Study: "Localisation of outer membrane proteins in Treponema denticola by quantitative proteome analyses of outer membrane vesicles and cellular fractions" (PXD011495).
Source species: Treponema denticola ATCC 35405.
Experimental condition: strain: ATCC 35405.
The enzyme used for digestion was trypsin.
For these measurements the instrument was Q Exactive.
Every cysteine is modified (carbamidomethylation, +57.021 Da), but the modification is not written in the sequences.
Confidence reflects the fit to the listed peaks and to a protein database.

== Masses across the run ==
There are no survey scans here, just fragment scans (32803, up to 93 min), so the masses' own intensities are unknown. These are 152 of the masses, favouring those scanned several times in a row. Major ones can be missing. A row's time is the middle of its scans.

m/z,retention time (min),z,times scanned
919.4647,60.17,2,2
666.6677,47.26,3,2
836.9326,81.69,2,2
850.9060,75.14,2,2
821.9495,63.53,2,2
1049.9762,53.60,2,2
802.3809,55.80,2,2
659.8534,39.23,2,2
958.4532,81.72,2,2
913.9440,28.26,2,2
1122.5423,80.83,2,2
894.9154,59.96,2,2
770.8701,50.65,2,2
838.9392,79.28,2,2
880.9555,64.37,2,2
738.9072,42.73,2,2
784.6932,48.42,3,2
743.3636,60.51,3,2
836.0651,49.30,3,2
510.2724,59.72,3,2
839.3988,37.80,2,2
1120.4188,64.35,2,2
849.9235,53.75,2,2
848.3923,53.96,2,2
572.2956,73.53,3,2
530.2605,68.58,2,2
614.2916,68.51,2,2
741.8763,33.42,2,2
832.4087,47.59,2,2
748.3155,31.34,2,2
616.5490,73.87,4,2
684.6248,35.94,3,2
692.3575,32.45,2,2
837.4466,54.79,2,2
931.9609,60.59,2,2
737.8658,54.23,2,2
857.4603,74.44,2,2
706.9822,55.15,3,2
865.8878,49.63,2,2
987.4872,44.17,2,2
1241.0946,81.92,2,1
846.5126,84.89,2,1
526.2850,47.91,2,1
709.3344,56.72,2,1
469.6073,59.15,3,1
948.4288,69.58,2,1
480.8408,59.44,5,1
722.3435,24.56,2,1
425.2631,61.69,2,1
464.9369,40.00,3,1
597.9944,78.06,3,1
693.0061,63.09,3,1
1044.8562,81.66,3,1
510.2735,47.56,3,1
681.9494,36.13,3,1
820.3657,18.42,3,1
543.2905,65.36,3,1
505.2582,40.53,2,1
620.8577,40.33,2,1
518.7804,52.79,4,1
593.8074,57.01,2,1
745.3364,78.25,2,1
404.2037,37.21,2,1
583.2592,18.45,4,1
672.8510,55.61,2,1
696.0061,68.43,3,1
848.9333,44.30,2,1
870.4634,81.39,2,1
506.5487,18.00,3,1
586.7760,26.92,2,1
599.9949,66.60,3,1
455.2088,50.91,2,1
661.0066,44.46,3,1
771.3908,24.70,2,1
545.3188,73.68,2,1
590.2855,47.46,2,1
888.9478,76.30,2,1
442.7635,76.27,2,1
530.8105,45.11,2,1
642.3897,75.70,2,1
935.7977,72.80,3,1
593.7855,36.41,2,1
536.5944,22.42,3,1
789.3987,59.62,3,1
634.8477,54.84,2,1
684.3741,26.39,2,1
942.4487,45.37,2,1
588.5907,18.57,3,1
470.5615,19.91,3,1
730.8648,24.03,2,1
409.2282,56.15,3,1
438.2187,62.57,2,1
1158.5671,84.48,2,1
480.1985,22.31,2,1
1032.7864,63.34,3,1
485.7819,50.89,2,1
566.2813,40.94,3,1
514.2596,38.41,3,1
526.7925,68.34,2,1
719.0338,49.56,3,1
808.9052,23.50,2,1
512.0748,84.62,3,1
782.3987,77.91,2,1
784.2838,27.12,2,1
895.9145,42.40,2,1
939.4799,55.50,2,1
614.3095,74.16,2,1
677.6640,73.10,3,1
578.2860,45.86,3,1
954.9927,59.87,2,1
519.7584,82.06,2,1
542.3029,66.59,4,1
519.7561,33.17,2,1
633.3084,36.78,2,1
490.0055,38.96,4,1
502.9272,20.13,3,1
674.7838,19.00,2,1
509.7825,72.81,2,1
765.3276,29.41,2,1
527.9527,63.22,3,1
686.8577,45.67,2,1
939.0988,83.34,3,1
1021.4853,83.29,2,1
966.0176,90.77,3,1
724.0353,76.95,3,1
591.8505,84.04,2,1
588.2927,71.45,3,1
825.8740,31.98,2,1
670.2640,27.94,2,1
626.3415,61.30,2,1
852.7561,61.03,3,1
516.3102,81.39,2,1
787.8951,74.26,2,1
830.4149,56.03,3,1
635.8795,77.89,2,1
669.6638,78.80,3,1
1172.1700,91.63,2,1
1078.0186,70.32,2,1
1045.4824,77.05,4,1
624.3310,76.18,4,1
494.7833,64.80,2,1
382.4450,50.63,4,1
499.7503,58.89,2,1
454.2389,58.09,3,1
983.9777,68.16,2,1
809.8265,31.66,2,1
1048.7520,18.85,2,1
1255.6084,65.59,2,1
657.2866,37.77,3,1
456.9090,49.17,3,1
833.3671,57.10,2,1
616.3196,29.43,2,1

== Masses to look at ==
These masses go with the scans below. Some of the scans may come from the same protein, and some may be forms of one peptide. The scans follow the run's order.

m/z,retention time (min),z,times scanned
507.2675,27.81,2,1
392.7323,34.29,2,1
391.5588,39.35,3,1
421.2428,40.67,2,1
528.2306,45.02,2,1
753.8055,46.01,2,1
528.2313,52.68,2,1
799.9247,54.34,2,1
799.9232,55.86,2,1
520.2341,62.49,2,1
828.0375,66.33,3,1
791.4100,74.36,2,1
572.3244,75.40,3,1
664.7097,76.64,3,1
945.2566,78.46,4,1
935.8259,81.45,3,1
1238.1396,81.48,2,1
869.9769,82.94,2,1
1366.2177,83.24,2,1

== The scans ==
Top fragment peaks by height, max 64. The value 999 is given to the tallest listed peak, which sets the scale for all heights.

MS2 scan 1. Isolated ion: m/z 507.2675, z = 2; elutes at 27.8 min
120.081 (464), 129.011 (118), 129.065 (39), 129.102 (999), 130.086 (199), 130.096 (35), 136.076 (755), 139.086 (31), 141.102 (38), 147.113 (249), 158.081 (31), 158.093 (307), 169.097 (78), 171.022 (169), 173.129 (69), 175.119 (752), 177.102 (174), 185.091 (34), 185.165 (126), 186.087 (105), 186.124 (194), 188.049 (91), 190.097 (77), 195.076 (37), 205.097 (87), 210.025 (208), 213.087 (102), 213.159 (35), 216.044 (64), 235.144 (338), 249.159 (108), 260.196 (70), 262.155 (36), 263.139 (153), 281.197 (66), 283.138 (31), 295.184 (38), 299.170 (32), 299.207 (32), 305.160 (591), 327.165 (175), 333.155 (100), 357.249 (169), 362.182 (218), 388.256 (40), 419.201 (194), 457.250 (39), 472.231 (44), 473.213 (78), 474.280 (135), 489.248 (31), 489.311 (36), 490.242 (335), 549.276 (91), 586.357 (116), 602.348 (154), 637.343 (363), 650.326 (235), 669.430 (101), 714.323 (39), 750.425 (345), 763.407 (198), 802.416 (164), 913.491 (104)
Candidates: no peptide assigned

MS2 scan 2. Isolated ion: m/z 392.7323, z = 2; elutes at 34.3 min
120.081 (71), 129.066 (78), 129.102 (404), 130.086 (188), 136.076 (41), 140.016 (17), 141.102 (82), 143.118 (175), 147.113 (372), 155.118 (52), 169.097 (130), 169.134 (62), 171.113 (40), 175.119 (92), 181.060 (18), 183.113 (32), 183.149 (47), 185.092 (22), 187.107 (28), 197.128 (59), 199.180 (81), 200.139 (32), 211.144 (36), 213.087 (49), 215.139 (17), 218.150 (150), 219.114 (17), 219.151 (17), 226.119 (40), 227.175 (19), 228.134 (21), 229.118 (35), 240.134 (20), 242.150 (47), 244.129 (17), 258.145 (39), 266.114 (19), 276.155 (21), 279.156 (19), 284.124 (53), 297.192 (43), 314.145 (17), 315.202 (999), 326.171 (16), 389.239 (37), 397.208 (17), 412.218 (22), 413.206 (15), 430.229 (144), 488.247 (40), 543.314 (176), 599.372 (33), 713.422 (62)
Candidates:
  AGIIDPAK: 0.99
Peak labels:
m/z 315.202: y3
m/z 129.102: y1-H2O
m/z 147.113: y1
m/z 130.086: y1-NH3
m/z 543.314: y5
m/z 143.118: GI-CO internal
m/z 218.150: y2
m/z 430.229: y4
m/z 169.097: PA internal
m/z 141.102: PA-CO internal
m/z 199.180: II-CO internal
m/z 129.066: b2
m/z 713.422: y7
m/z 284.124: DPA internal
m/z 213.087: DP internal
m/z 242.150: b3
m/z 297.192: y3-H2O
m/z 171.113: GI internal
m/z 229.118: ID internal
m/z 200.139: y2-H2O
m/z 185.092: DP-CO internal
m/z 412.218: y4-H2O
m/z 227.175: II internal
m/z 397.208: IDPA internal
m/z 326.171: IDP internal
m/z 413.206: y4-NH3

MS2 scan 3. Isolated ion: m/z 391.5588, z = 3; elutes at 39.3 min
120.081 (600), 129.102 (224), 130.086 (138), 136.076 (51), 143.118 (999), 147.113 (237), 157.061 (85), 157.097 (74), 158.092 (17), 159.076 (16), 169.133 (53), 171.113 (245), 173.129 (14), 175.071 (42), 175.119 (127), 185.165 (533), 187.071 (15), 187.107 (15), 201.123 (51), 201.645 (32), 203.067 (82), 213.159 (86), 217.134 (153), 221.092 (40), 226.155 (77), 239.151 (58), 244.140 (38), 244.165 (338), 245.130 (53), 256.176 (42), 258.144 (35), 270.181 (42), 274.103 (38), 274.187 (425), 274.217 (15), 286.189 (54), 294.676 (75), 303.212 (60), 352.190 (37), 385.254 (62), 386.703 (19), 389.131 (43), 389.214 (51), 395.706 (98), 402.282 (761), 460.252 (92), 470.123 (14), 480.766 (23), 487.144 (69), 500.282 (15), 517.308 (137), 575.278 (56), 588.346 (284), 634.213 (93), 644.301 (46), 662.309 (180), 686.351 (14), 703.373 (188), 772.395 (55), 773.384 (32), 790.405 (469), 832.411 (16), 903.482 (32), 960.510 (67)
Candidates:
  IVGLSDADVRK: 0.99
Peak labels:
m/z 143.118: GL-CO internal
m/z 402.282: y3
m/z 185.165: a2
m/z 790.405: y7
m/z 588.346: y5
m/z 171.113: GL internal
m/z 147.113: y1
m/z 129.102: y1-H2O
m/z 703.373: y6
m/z 130.086: y1-NH3
m/z 517.308: y4
m/z 395.706: y7²⁺
m/z 213.159: b2
m/z 203.067: SD internal
m/z 294.676: y5²⁺
m/z 157.097: VG internal
m/z 960.510: y9
m/z 385.254: y3-NH3
m/z 303.212: y2
m/z 772.395: y7-H2O
m/z 286.189: y2-NH3
m/z 201.123: LS internal
m/z 389.131: SDAD internal
m/z 256.176: VR internal
m/z 270.181: b3
m/z 175.071: SD-CO internal
m/z 274.103: SDA internal
m/z 352.190: y6²⁺
m/z 258.144: GLS internal
m/z 903.482: y8
m/z 773.384: y7-NH3
m/z 201.645: y3²⁺
m/z 386.703: y7-H2O²⁺
m/z 159.076: DA-CO internal
m/z 187.071: DA internal
m/z 500.282: y4-NH3
m/z 686.351: y6-NH3
m/z 173.129: LS-CO internal

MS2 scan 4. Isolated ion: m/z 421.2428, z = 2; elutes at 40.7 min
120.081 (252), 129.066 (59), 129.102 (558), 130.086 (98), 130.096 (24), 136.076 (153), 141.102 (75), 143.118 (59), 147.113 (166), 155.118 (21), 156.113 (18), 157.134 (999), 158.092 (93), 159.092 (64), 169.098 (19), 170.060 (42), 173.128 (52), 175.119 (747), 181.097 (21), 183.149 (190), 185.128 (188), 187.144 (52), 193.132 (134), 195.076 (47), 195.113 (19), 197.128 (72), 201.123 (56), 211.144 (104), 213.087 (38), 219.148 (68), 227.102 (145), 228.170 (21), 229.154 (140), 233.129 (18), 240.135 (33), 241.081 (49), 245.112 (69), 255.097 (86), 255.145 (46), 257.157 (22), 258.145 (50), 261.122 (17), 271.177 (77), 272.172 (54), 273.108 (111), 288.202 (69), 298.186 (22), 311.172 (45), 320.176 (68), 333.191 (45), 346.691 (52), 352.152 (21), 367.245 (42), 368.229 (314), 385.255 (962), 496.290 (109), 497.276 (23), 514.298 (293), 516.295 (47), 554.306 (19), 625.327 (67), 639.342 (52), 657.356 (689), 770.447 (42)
Candidates:
  ALE[+14.0157]EPIR: 0.90
Peak labels:
m/z 157.134: a2
m/z 385.255: y3
m/z 175.119: y1
m/z 657.356: y5
m/z 368.229: y3-NH3
m/z 514.298: y4
m/z 183.149: PI-CO internal
m/z 185.128: b2
m/z 227.102: EP internal
m/z 273.108: E[+14.0157]E internal
m/z 496.290: y4-H2O
m/z 211.144: PI internal
m/z 158.092: y1-NH3
m/z 255.097: E[+14.0157]E-H2O internal
m/z 271.177: y2-NH3
m/z 288.202: y2
m/z 245.112: E[+14.0157]E-CO internal
m/z 320.176: y5-H2O²⁺
m/z 639.342: y5-H2O
m/z 367.245: y3-H2O
m/z 770.447: y6
m/z 497.276: y4-NH3

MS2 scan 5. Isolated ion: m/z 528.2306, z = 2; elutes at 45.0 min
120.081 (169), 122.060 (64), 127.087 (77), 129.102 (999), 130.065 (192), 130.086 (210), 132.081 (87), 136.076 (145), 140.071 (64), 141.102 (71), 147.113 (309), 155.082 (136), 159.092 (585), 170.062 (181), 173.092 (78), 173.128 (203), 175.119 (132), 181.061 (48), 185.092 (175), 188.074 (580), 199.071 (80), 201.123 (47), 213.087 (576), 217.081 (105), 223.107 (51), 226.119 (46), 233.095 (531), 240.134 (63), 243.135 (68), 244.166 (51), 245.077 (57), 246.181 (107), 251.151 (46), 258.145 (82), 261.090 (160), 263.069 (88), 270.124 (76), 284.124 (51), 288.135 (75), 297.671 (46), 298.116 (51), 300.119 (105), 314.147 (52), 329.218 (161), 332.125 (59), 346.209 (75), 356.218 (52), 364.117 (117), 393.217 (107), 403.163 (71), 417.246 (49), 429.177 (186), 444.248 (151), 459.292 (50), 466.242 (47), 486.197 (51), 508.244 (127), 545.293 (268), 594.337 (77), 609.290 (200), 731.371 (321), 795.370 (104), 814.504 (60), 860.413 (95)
Candidates:
  MEWTDM[+15.9949]VK: 0.99
Peak labels:
m/z 129.102: y1-H2O
m/z 159.092: immonium W
m/z 233.095: a2
m/z 731.371: y6-CH4SO
m/z 147.113: y1
m/z 545.293: y5-CH4SO
m/z 130.086: y1-NH3
m/z 609.290: y5
m/z 329.218: y3-CH4SO
m/z 261.090: b2
m/z 444.248: y4-CH4SO
m/z 508.244: y4
m/z 364.117: TDM[+15.9949] internal
m/z 246.181: y2
m/z 393.217: y3
m/z 795.370: y6
m/z 860.413: y7-CH4SO
m/z 403.163: WTD internal

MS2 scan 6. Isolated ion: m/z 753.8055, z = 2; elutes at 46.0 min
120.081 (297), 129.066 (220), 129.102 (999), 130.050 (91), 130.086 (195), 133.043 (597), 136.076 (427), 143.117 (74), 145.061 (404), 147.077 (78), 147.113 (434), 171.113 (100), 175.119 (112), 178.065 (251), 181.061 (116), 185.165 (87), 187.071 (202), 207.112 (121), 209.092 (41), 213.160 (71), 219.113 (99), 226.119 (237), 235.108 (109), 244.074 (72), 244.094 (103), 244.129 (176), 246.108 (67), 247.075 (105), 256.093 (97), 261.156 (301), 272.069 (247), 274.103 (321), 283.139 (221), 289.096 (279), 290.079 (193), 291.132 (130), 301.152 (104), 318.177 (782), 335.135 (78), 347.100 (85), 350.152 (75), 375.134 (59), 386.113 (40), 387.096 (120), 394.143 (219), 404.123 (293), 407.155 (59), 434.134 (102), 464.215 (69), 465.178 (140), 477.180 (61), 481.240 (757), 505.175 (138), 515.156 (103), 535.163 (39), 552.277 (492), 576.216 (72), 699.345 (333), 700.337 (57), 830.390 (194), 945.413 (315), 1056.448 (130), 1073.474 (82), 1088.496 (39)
Candidates:
  SGECQDMFAYGNK: 0.99
Peak labels:
m/z 129.102: y1-H2O
m/z 318.177: y3
m/z 481.240: y4
m/z 133.043: immonium C(cam)
m/z 552.277: y5
m/z 147.113: y1
m/z 136.076: immonium Y
m/z 145.061: b2
m/z 699.345: y6
m/z 274.103: b3
m/z 945.413: y8
m/z 261.156: y2
m/z 120.081: immonium F
m/z 404.123: CQD internal
m/z 289.096: CQ internal
m/z 272.069: EC-H2O internal
m/z 394.143: DMF internal
m/z 187.071: GE internal
m/z 130.086: y1-NH3
m/z 830.390: y7
m/z 290.079: EC internal
m/z 244.129: y2-NH3
m/z 465.178: DMFA internal
m/z 1056.448: y9-NH3
m/z 207.112: AY-CO internal
m/z 235.108: AY internal
m/z 247.075: DM internal
m/z 301.152: y3-NH3
m/z 244.094: QD internal
m/z 434.134: b4
m/z 219.113: FA internal
m/z 256.093: b3-H2O
m/z 347.100: GEC internal
m/z 1073.474: y9
m/z 335.135: YGN internal
m/z 350.152: MFA internal
m/z 464.215: y4-NH3
m/z 246.108: a3
m/z 375.134: QDM internal
m/z 535.163: CQDM internal

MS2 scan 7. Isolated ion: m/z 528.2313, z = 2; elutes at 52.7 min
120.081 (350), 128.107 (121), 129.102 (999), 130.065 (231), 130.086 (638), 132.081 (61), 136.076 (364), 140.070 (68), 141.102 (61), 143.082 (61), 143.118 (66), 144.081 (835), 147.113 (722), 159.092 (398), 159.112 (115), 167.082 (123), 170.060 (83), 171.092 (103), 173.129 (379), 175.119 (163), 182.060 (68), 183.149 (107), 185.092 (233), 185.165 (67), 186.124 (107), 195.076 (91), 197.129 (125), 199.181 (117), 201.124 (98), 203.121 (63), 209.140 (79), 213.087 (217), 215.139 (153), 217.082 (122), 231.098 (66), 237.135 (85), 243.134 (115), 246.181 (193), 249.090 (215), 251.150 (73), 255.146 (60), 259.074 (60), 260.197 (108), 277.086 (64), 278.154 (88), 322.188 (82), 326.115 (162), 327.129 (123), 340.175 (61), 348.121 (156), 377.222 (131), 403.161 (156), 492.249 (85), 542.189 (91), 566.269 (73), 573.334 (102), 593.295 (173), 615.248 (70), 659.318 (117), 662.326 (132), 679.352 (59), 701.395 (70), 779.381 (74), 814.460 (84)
Candidates:
  M[+15.9949]EWTDMVK: 0.99
Peak labels:
m/z 129.102: y1-H2O
m/z 147.113: y1
m/z 130.086: y1-NH3
m/z 159.092: immonium W
m/z 213.087: b2-CH4SO
m/z 249.090: a2
m/z 246.181: y2
m/z 593.295: y5
m/z 348.121: TDM internal
m/z 403.161: WTD internal
m/z 377.222: y3
m/z 492.249: y4
m/z 779.381: y6
m/z 277.086: b2
m/z 259.074: b2-H2O

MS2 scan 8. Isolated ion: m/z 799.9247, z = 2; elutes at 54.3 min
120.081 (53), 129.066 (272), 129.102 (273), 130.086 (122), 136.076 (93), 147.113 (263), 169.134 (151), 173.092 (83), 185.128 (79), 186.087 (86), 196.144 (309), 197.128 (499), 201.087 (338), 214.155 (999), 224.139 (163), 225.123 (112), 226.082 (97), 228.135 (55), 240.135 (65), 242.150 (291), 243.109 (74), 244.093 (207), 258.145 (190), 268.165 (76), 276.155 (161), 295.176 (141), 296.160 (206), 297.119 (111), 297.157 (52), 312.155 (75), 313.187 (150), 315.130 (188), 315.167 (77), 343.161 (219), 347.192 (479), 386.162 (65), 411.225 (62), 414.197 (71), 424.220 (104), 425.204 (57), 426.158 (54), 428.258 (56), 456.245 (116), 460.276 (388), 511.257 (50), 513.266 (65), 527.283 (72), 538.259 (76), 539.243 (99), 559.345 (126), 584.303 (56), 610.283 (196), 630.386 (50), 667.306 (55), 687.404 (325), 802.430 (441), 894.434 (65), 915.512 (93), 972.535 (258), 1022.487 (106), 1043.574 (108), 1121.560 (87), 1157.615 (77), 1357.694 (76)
Candidates:
  QIAENAGLDGAVIAEK: 0.99
Peak labels:
m/z 214.155: a2
m/z 347.192: y3
m/z 802.430: y8
m/z 460.276: y4
m/z 201.087: AE internal
m/z 687.404: y7
m/z 242.150: b2
m/z 129.102: y1-H2O
m/z 129.066: AG internal
m/z 147.113: y1
m/z 972.535: y10
m/z 343.161: GLDG internal
m/z 244.093: EN internal
m/z 296.160: b3-NH3
m/z 610.283: b6-NH3
m/z 258.145: y2-H2O
m/z 315.130: AEN internal
m/z 224.139: b2-H2O
m/z 276.155: y2
m/z 313.187: b3
m/z 295.176: b3-H2O
m/z 559.345: y5
m/z 130.086: y1-NH3
m/z 225.123: b2-NH3
m/z 297.119: AEN-H2O internal
m/z 1043.574: y11
m/z 1022.487: b11-H2O
m/z 424.220: b4-H2O
m/z 539.243: b5-NH3
m/z 226.082: EN-H2O internal
m/z 915.512: y9
m/z 1121.560: b12-H2O
m/z 186.087: NA internal
m/z 173.092: AE-CO internal
m/z 185.128: IA internal
m/z 1157.615: y12
m/z 1357.694: y14
m/z 538.259: b5-H2O
m/z 243.109: NAG internal
m/z 894.434: b9-H2O
m/z 425.204: b4-NH3
m/z 228.135: GAV internal
m/z 667.306: b7-NH3
m/z 630.386: y6

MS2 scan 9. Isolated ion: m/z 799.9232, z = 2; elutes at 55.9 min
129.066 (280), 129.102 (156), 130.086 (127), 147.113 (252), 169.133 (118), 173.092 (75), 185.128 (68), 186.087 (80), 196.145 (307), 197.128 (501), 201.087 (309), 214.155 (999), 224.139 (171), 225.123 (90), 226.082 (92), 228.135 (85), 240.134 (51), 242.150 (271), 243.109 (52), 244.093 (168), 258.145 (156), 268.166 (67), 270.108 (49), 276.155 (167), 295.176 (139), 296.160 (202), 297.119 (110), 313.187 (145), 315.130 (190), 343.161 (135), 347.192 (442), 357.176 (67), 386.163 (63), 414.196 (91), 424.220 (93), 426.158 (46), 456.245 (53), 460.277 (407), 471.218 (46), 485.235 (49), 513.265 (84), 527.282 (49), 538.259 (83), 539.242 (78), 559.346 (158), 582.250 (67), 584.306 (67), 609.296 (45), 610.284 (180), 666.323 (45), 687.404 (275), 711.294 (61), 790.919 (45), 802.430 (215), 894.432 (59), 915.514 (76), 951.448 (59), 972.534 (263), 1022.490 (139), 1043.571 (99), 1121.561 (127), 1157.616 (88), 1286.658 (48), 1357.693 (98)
Same precursor as scan 8, but 2 min later. Recurring here: that scan's y5, y7, y8, y9, y10, y11, y12 and y14.
Candidates:
  QIAENAGLDGAVIAEK: 0.99
Peak labels:
m/z 214.155: a2
m/z 347.192: y3
m/z 460.277: y4
m/z 201.087: AE internal
m/z 129.066: AG internal
m/z 687.404: y7
m/z 242.150: b2
m/z 972.534: y10
m/z 147.113: y1
m/z 802.430: y8
m/z 296.160: b3-NH3
m/z 315.130: AEN internal
m/z 610.284: b6-NH3
m/z 224.139: b2-H2O
m/z 244.093: EN internal
m/z 276.155: y2
m/z 559.346: y5
m/z 258.145: y2-H2O
m/z 129.102: y1-H2O
m/z 313.187: b3
m/z 295.176: b3-H2O
m/z 1022.490: b11-H2O
m/z 343.161: GLDG internal
m/z 1121.561: b12-H2O
m/z 130.086: y1-NH3
m/z 297.119: AEN-H2O internal
m/z 1043.571: y11
m/z 1357.693: y14
m/z 424.220: b4-H2O
m/z 226.082: EN-H2O internal
m/z 225.123: b2-NH3
m/z 1157.616: y12
m/z 228.135: GAV internal
m/z 538.259: b5-H2O
m/z 186.087: NA internal
m/z 539.242: b5-NH3
m/z 915.514: y9
m/z 173.092: AE-CO internal
m/z 185.128: IA internal
m/z 357.176: AGLD internal
m/z 951.448: b10-H2O
m/z 894.432: b9-H2O
m/z 243.109: NAG internal
m/z 1286.658: y13
m/z 609.296: b6-H2O
m/z 790.919: precursor-H2O²⁺
m/z 666.323: b7-H2O

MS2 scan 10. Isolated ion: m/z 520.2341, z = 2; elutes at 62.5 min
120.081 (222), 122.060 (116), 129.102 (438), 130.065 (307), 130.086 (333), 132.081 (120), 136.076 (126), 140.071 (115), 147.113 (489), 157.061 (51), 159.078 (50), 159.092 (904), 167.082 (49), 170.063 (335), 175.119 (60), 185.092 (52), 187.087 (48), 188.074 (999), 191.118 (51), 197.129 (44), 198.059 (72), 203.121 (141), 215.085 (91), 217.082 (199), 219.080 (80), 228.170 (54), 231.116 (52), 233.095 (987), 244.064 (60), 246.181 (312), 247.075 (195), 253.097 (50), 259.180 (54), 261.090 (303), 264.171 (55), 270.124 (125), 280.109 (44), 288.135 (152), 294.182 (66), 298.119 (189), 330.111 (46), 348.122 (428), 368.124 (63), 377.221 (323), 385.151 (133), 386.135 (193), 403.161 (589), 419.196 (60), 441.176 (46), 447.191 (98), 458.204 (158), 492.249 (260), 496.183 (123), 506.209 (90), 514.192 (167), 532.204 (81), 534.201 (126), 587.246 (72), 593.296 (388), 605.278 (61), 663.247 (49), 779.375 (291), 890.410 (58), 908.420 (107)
Compared with scan 5, this peptide measures about 15.99 Da lighter. Shared peaks include scan 5's b2, y1 and y2. Shifted by that mass: scan 5's y3 to 377.221, y4 to 492.249, y5 to 593.296, y6 to 779.375.
Candidates:
  MEWTDMVK: 0.99
Peak labels:
m/z 233.095: a2
m/z 159.092: immonium W
m/z 403.161: WTD internal
m/z 147.113: y1
m/z 129.102: y1-H2O
m/z 348.122: TDM internal
m/z 593.296: y5
m/z 130.086: y1-NH3
m/z 377.221: y3
m/z 246.181: y2
m/z 261.090: b2
m/z 779.375: y6
m/z 492.249: y4
m/z 385.151: WTD-H2O internal
m/z 534.201: WTDM internal
m/z 908.420: y7
m/z 447.191: TDMV internal
m/z 532.204: EWTD internal
m/z 890.410: y7-H2O
m/z 228.170: y2-H2O
m/z 663.247: b5
m/z 330.111: TDM-H2O internal

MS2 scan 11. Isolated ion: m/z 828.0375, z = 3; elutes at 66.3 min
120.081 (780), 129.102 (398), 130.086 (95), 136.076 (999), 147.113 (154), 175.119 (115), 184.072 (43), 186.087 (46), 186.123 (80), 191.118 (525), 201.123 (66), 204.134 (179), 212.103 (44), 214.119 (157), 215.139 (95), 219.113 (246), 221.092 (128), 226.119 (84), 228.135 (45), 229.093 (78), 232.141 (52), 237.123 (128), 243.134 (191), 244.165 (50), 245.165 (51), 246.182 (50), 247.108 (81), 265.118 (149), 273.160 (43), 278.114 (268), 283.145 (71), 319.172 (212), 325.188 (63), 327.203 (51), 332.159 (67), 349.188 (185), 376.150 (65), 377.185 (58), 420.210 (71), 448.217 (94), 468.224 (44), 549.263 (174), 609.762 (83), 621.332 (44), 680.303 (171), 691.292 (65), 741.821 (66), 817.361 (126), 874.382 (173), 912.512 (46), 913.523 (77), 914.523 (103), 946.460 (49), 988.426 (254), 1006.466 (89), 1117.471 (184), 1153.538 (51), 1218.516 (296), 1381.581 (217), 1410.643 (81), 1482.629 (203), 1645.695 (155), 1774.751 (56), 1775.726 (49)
Candidates:
  AFYGGVLEYTYTENGHMTESGR: 0.99
Peak labels:
m/z 136.076: immonium Y
m/z 120.081: immonium F
m/z 191.118: a2
m/z 1218.516: y11
m/z 278.114: YGG internal
m/z 988.426: y9
m/z 219.113: b2
m/z 1381.581: y12
m/z 319.172: y3
m/z 1482.629: y13
m/z 243.134: LE internal
m/z 1117.471: y10
m/z 549.263: y5
m/z 874.382: y8
m/z 680.303: y6
m/z 214.119: GGV internal
m/z 1645.695: y14
m/z 265.118: YT internal
m/z 221.092: YG internal
m/z 237.123: YT-CO internal
m/z 817.361: y7
m/z 175.119: y1
m/z 215.139: LE-CO internal
m/z 448.217: y4
m/z 609.762: y11²⁺
m/z 247.108: YT-H2O internal
m/z 741.821: y13²⁺
m/z 691.292: y12²⁺
m/z 232.141: y2
m/z 327.203: GGVL internal

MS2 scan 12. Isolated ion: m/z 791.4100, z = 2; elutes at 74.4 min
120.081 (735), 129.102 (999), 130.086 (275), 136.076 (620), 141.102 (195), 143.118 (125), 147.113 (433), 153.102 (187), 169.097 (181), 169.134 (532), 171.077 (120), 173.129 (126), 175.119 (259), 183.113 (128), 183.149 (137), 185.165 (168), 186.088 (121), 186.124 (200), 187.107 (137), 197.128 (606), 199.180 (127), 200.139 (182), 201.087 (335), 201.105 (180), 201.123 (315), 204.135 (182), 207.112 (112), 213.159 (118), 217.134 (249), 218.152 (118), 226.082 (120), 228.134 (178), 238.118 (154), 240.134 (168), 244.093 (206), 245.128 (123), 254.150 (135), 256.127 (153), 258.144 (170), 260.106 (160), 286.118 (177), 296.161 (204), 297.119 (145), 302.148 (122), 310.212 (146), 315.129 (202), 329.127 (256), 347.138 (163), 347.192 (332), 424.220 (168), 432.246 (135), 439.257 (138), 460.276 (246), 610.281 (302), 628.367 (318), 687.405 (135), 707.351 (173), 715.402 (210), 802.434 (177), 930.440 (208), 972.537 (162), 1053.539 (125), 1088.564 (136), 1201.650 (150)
Compared with scan 9, this peptide measures about 17.03 Da lighter. The peaks in common include that scan's y1, y3, y4, y7, y8 and y10. Shifted by that mass: scan 9's b3 to 296.161.
Candidates:
  [-17.0265]-QIAENAGLDGAVIAEK: 0.90
Peak labels:
m/z 129.102: y1-H2O
m/z 197.128: a2
m/z 147.113: y1
m/z 347.192: y3
m/z 610.281: b6
m/z 130.086: y1-NH3
m/z 460.276: y4
m/z 244.093: DGA internal
m/z 296.161: b3
m/z 315.129: AEN internal
m/z 228.134: GAV internal
m/z 802.434: y8
m/z 258.144: y2-H2O
m/z 972.537: y10
m/z 297.119: AEN-H2O internal
m/z 687.405: y7
m/z 207.112: b2-H2O
Apparently also in the isolation window: GKPVIEMLSPVLDGK/2 at m/z 791.95, with b2 186.124, y2 204.135, y4 432.246, y6 628.367, y7 715.402, y10 1088.564, y11 1201.650

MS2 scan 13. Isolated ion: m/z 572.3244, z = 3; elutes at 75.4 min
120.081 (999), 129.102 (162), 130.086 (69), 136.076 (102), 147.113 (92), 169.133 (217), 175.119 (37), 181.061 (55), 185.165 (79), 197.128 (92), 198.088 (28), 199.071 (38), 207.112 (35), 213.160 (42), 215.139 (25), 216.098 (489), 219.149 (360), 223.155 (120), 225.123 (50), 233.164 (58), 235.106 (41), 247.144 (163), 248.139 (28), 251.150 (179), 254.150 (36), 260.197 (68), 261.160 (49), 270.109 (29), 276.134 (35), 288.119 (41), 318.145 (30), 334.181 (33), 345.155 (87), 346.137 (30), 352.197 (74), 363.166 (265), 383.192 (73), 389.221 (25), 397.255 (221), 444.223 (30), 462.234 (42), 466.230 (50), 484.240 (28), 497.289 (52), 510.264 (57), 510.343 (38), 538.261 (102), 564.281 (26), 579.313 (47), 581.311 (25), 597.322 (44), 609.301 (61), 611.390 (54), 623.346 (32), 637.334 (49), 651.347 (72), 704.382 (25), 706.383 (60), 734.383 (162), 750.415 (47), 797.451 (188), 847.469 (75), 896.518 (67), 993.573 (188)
Candidates:
  VFSQFLPVGETIHIK: 0.99
Peak labels:
m/z 120.081: immonium F
m/z 216.098: SQ internal
m/z 219.149: a2
m/z 363.166: FSQ internal
m/z 397.255: y3
m/z 169.133: PV-CO internal
m/z 993.573: y9
m/z 797.451: y7
m/z 251.150: IH internal
m/z 247.144: b2
m/z 129.102: y1-H2O
m/z 223.155: IH-CO internal
m/z 147.113: y1
m/z 197.128: PV internal
m/z 345.155: FSQ-H2O internal
m/z 352.197: TIH internal
m/z 383.192: PVGE internal
m/z 130.086: y1-NH3
m/z 260.197: y2
m/z 896.518: y8
m/z 609.301: b5
m/z 233.164: FL-CO internal
m/z 611.390: y5
m/z 497.289: y9²⁺
m/z 261.160: FL internal
m/z 597.322: PVGETI internal
m/z 462.234: b4
m/z 235.106: FS internal
m/z 288.119: GET internal
m/z 510.343: y4
m/z 254.150: PVG internal
m/z 207.112: FS-CO internal
m/z 276.134: QF internal
m/z 444.223: b4-H2O
m/z 270.109: GET-H2O internal
m/z 248.139: QF-CO internal
m/z 484.240: PVGET internal
m/z 198.088: SQ-H2O internal
m/z 704.382: b6-H2O
m/z 581.311: a5
m/z 215.139: TI internal
m/z 389.221: QFL internal

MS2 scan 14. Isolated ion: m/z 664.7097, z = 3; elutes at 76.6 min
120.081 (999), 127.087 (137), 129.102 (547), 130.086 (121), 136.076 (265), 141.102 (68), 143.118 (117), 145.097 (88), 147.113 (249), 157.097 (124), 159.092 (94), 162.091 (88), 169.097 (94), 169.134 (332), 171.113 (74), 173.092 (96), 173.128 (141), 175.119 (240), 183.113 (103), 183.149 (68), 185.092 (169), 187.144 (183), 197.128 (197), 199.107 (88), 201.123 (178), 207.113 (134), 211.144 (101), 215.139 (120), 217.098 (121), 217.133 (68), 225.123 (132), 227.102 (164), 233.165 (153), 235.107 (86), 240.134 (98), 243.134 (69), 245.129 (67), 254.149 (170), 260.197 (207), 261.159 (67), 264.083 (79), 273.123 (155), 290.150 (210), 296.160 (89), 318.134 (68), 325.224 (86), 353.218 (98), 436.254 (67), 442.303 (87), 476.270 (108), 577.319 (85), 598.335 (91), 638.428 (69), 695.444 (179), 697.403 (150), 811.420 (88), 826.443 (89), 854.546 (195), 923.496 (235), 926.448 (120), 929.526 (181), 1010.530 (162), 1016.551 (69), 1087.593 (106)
Candidates:
  KLSLPVGVTAVDSFTTDLK isolated at M+1: 0.99
Peak labels:
m/z 120.081: immonium F
m/z 129.102: y1-H2O
m/z 147.113: y1
m/z 923.496: y18-NH3²⁺
m/z 260.197: y2
m/z 695.444: b7
m/z 254.149: PVG internal
m/z 130.086: y1-NH3
m/z 926.448: y8
m/z 476.270: y4
m/z 353.218: PVGV internal
m/z 811.420: y7
m/z 442.303: b4
m/z 577.319: y5
m/z 638.428: b6

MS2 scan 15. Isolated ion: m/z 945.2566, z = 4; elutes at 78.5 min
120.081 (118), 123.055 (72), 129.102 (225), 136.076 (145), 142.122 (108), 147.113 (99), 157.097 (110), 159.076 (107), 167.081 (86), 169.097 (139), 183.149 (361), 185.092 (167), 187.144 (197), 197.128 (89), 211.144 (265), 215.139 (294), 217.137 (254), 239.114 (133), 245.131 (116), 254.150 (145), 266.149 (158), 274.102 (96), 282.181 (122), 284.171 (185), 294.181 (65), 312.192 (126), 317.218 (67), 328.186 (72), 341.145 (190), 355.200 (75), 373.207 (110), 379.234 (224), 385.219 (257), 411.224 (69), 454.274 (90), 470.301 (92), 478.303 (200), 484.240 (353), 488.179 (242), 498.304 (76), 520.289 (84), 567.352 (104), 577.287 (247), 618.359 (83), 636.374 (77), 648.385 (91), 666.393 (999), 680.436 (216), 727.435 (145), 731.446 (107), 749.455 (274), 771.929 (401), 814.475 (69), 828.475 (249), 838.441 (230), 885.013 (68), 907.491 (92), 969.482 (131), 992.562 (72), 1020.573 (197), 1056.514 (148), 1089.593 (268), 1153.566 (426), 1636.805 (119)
Candidates:
  LTGTPPALVGTLPQDPLKDIIPITGDPSMGDPAITHK isolated at M+1: 0.60
  LTGTPPALVGTLPQ[+0.9840]DPLKDIIPITGDPSMGDPAITHK: 0.30
Either deamidation, or the instrument picked a heavier isotope.
Peak labels, taking the likeliest candidate:
m/z 666.393: y6
m/z 1153.566: y11
m/z 484.240: PITGD internal
m/z 215.139: b2
m/z 385.219: y3
m/z 577.287: y11²⁺
m/z 488.179: PSMGD internal
m/z 838.441: y8
m/z 129.102: y1-H2O
m/z 379.234: PPAL internal
m/z 680.436: PLKDII internal
m/z 478.303: PPALV internal
m/z 187.144: a2
m/z 341.145: PQD internal
m/z 284.171: y2
m/z 266.149: PPA internal
m/z 1056.514: y10
m/z 254.150: b3-H2O
m/z 969.482: y9
m/z 312.192: TLP internal
m/z 282.181: PAL internal
m/z 1636.805: y16
m/z 373.207: b4
m/z 567.352: PLKDI internal
m/z 147.113: y1
m/z 274.102: TGD internal
m/z 648.385: y6-H2O
m/z 197.128: b2-H2O
m/z 520.289: PAITH internal
m/z 498.304: y4
m/z 355.200: b4-H2O
m/z 294.181: TLP-H2O internal

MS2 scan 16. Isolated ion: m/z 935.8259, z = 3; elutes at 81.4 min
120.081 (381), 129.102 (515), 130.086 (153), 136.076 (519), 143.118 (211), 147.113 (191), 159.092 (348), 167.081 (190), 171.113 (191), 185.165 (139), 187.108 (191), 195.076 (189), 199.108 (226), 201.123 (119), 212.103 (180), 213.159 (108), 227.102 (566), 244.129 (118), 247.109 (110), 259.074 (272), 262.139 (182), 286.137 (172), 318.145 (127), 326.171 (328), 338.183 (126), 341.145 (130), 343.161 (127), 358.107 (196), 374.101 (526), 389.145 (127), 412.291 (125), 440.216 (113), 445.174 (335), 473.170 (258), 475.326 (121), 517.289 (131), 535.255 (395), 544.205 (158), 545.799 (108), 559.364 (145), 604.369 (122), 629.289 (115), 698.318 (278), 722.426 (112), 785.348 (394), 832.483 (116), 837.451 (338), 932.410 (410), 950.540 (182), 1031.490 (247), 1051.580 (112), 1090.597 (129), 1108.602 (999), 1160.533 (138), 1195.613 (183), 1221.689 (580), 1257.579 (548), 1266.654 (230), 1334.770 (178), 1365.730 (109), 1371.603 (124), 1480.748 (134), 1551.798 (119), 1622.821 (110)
Candidates: no peptide assigned

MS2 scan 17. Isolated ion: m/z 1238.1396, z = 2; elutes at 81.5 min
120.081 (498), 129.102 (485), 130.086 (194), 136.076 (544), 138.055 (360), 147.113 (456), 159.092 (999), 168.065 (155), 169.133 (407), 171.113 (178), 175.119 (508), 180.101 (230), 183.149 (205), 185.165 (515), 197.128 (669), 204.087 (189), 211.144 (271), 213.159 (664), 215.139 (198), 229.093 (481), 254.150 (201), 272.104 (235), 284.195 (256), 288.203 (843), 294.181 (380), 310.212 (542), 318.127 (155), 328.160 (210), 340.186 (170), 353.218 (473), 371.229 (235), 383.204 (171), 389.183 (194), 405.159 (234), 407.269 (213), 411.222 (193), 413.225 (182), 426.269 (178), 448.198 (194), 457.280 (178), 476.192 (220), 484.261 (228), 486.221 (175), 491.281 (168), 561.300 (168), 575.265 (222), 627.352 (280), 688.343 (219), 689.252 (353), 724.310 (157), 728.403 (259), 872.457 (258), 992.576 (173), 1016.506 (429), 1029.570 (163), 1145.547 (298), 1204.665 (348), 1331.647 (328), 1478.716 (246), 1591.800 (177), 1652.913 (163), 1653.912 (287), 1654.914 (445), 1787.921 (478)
Candidates:
  VIASMWPVLFSVEGSGSTGYIFK: 0.99
Peak labels:
m/z 159.092: immonium W
m/z 197.128: PV internal
m/z 213.159: b2
m/z 136.076: immonium Y
m/z 310.212: PVL internal
m/z 185.165: a2
m/z 120.081: immonium F
m/z 129.102: y1-H2O
m/z 1787.921: y17
m/z 353.218: b4-H2O
m/z 147.113: y1
m/z 1016.506: y10
m/z 169.133: PV-CO internal
m/z 294.181: y2
m/z 1331.647: y13
m/z 1145.547: y11
m/z 627.352: y5
m/z 728.403: y6
m/z 872.457: y8
m/z 284.195: b3
m/z 1478.716: y14
m/z 371.229: b4
m/z 405.159: SMW internal
m/z 484.261: b5-H2O
m/z 688.343: b6
m/z 407.269: y3
m/z 130.086: y1-NH3
m/z 457.280: PVLF internal
m/z 1591.800: y15
m/z 383.204: WPV internal
m/z 318.127: MW internal

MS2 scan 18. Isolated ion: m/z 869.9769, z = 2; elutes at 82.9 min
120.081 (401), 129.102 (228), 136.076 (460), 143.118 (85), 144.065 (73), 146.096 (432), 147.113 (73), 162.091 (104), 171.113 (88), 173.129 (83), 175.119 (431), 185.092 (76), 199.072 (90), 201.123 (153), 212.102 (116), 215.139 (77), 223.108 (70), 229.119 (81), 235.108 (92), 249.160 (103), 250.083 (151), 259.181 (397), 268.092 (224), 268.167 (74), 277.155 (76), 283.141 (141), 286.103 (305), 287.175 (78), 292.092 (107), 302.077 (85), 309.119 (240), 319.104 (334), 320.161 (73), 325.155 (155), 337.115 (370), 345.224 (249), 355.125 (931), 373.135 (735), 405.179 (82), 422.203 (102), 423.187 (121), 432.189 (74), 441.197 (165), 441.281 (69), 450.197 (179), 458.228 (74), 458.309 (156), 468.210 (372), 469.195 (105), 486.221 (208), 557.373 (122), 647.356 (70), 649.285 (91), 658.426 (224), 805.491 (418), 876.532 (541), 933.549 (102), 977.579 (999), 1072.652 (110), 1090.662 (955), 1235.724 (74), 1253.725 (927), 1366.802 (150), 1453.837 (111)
Candidates: no peptide assigned

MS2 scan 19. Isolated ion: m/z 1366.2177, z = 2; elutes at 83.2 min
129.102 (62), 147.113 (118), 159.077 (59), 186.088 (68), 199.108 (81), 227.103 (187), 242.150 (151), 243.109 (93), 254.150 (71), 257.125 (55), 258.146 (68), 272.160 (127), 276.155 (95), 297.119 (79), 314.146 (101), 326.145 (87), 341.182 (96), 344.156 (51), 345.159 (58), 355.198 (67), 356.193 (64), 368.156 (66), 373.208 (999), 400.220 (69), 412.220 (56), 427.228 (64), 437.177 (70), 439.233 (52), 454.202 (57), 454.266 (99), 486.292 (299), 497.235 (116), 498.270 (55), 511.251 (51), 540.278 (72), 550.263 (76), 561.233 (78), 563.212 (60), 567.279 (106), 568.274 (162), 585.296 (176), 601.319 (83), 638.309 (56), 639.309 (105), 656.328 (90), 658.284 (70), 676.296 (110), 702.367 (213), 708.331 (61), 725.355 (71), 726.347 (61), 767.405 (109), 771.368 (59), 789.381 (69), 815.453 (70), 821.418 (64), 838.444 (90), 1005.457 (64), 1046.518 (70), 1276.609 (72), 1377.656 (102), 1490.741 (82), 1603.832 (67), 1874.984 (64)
Candidates:
  SALQNAASIASLLLTTECAITDIPEK isolated at M+1: 0.99
Peak labels:
m/z 373.208: y3
m/z 486.292: y4
m/z 702.367: y6
m/z 227.103: PE internal
m/z 585.296: b6
m/z 568.274: b6-NH3
m/z 242.150: LQ internal
m/z 272.160: b3
m/z 147.113: y1
m/z 497.235: b5-NH3
m/z 639.309: b7-NH3
m/z 1377.656: y12
m/z 314.146: QNA internal
m/z 276.155: y2
m/z 243.109: QN internal
m/z 838.444: b9-H2O
m/z 601.319: y5
m/z 1490.741: y13
m/z 199.108: PE-CO internal
m/z 1276.609: y11
m/z 725.355: b8-H2O
m/z 254.150: b3-H2O
m/z 815.453: y7
m/z 1046.518: y9
m/z 400.220: b4
m/z 258.146: y2-H2O
m/z 186.088: NA internal
m/z 355.198: y3-H2O
m/z 1603.832: y14
m/z 356.193: LQN internal
m/z 1874.984: y17
m/z 427.228: ALQN internal
m/z 129.102: y1-H2O
m/z 726.347: b8-NH3
m/z 159.077: b2
m/z 345.159: CAI internal
m/z 257.125: NAA internal
m/z 344.156: NAAS internal

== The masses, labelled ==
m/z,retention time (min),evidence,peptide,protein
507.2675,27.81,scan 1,unassigned,-
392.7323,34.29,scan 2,AGIIDPAK,groEL
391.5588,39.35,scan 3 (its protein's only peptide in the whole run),IVGLSDADVRK,"Membrane protein, putative (Q73PZ3) (rests on one peptide)"
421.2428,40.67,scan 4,ALE[+14.0157]EPIR,groEL
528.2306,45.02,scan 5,MEWTDM[+15.9949]VK,groEL
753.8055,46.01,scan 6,SGECQDMFAYGNK,"Antigen, putative (Q73JZ7)"
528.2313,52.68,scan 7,M[+15.9949]EWTDMVK,groEL
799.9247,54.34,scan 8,QIAENAGLDGAVIAEK,groEL
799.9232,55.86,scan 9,QIAENAGLDGAVIAEK,groEL
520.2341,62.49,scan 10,MEWTDMVK,groEL
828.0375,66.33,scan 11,AFYGGVLEYTYTENGHMTESGR,"Antigen, putative (Q73JZ7)"
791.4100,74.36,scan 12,[-17.0265]-QIAENAGLDGAVIAEK,groEL
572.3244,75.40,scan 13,VFSQFLPVGETIHIK,"Antigen, putative (Q73JZ7)"
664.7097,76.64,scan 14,KLSLPVGVTAVDSFTTDLK isolated at M+1,"Antigen, putative (Q73JZ7)"
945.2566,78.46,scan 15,LTGTPPALVGTLPQDPLKDIIPITGDPSMGDPAITHK isolated at M+1 (uncertain),"Antigen, putative (Q73JZ7)"
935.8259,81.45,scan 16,unassigned,-
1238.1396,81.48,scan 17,VIASMWPVLFSVEGSGSTGYIFK,"Antigen, putative (Q73JZ7)"
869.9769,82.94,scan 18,unassigned,-
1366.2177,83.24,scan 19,SALQNAASIASLLLTTECAITDIPEK isolated at M+1,groEL

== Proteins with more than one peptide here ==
- Scans 2, 4, 5, 7, 8, 9, 10, 12 and 19: 5 peptides of Chaperonin GroEL (groEL, Q73NH7). These scans cover residues 447-469, 483-498 and 502-527 of its 544 residues.
- Scans 6, 11, 13, 14, 15 and 17: 6 peptides of Antigen, putative (TDE_2542, Q73JZ7). These scans cover residues 82-96, 128-150, 203-221, 279-328 and 344-365 of its 461 residues.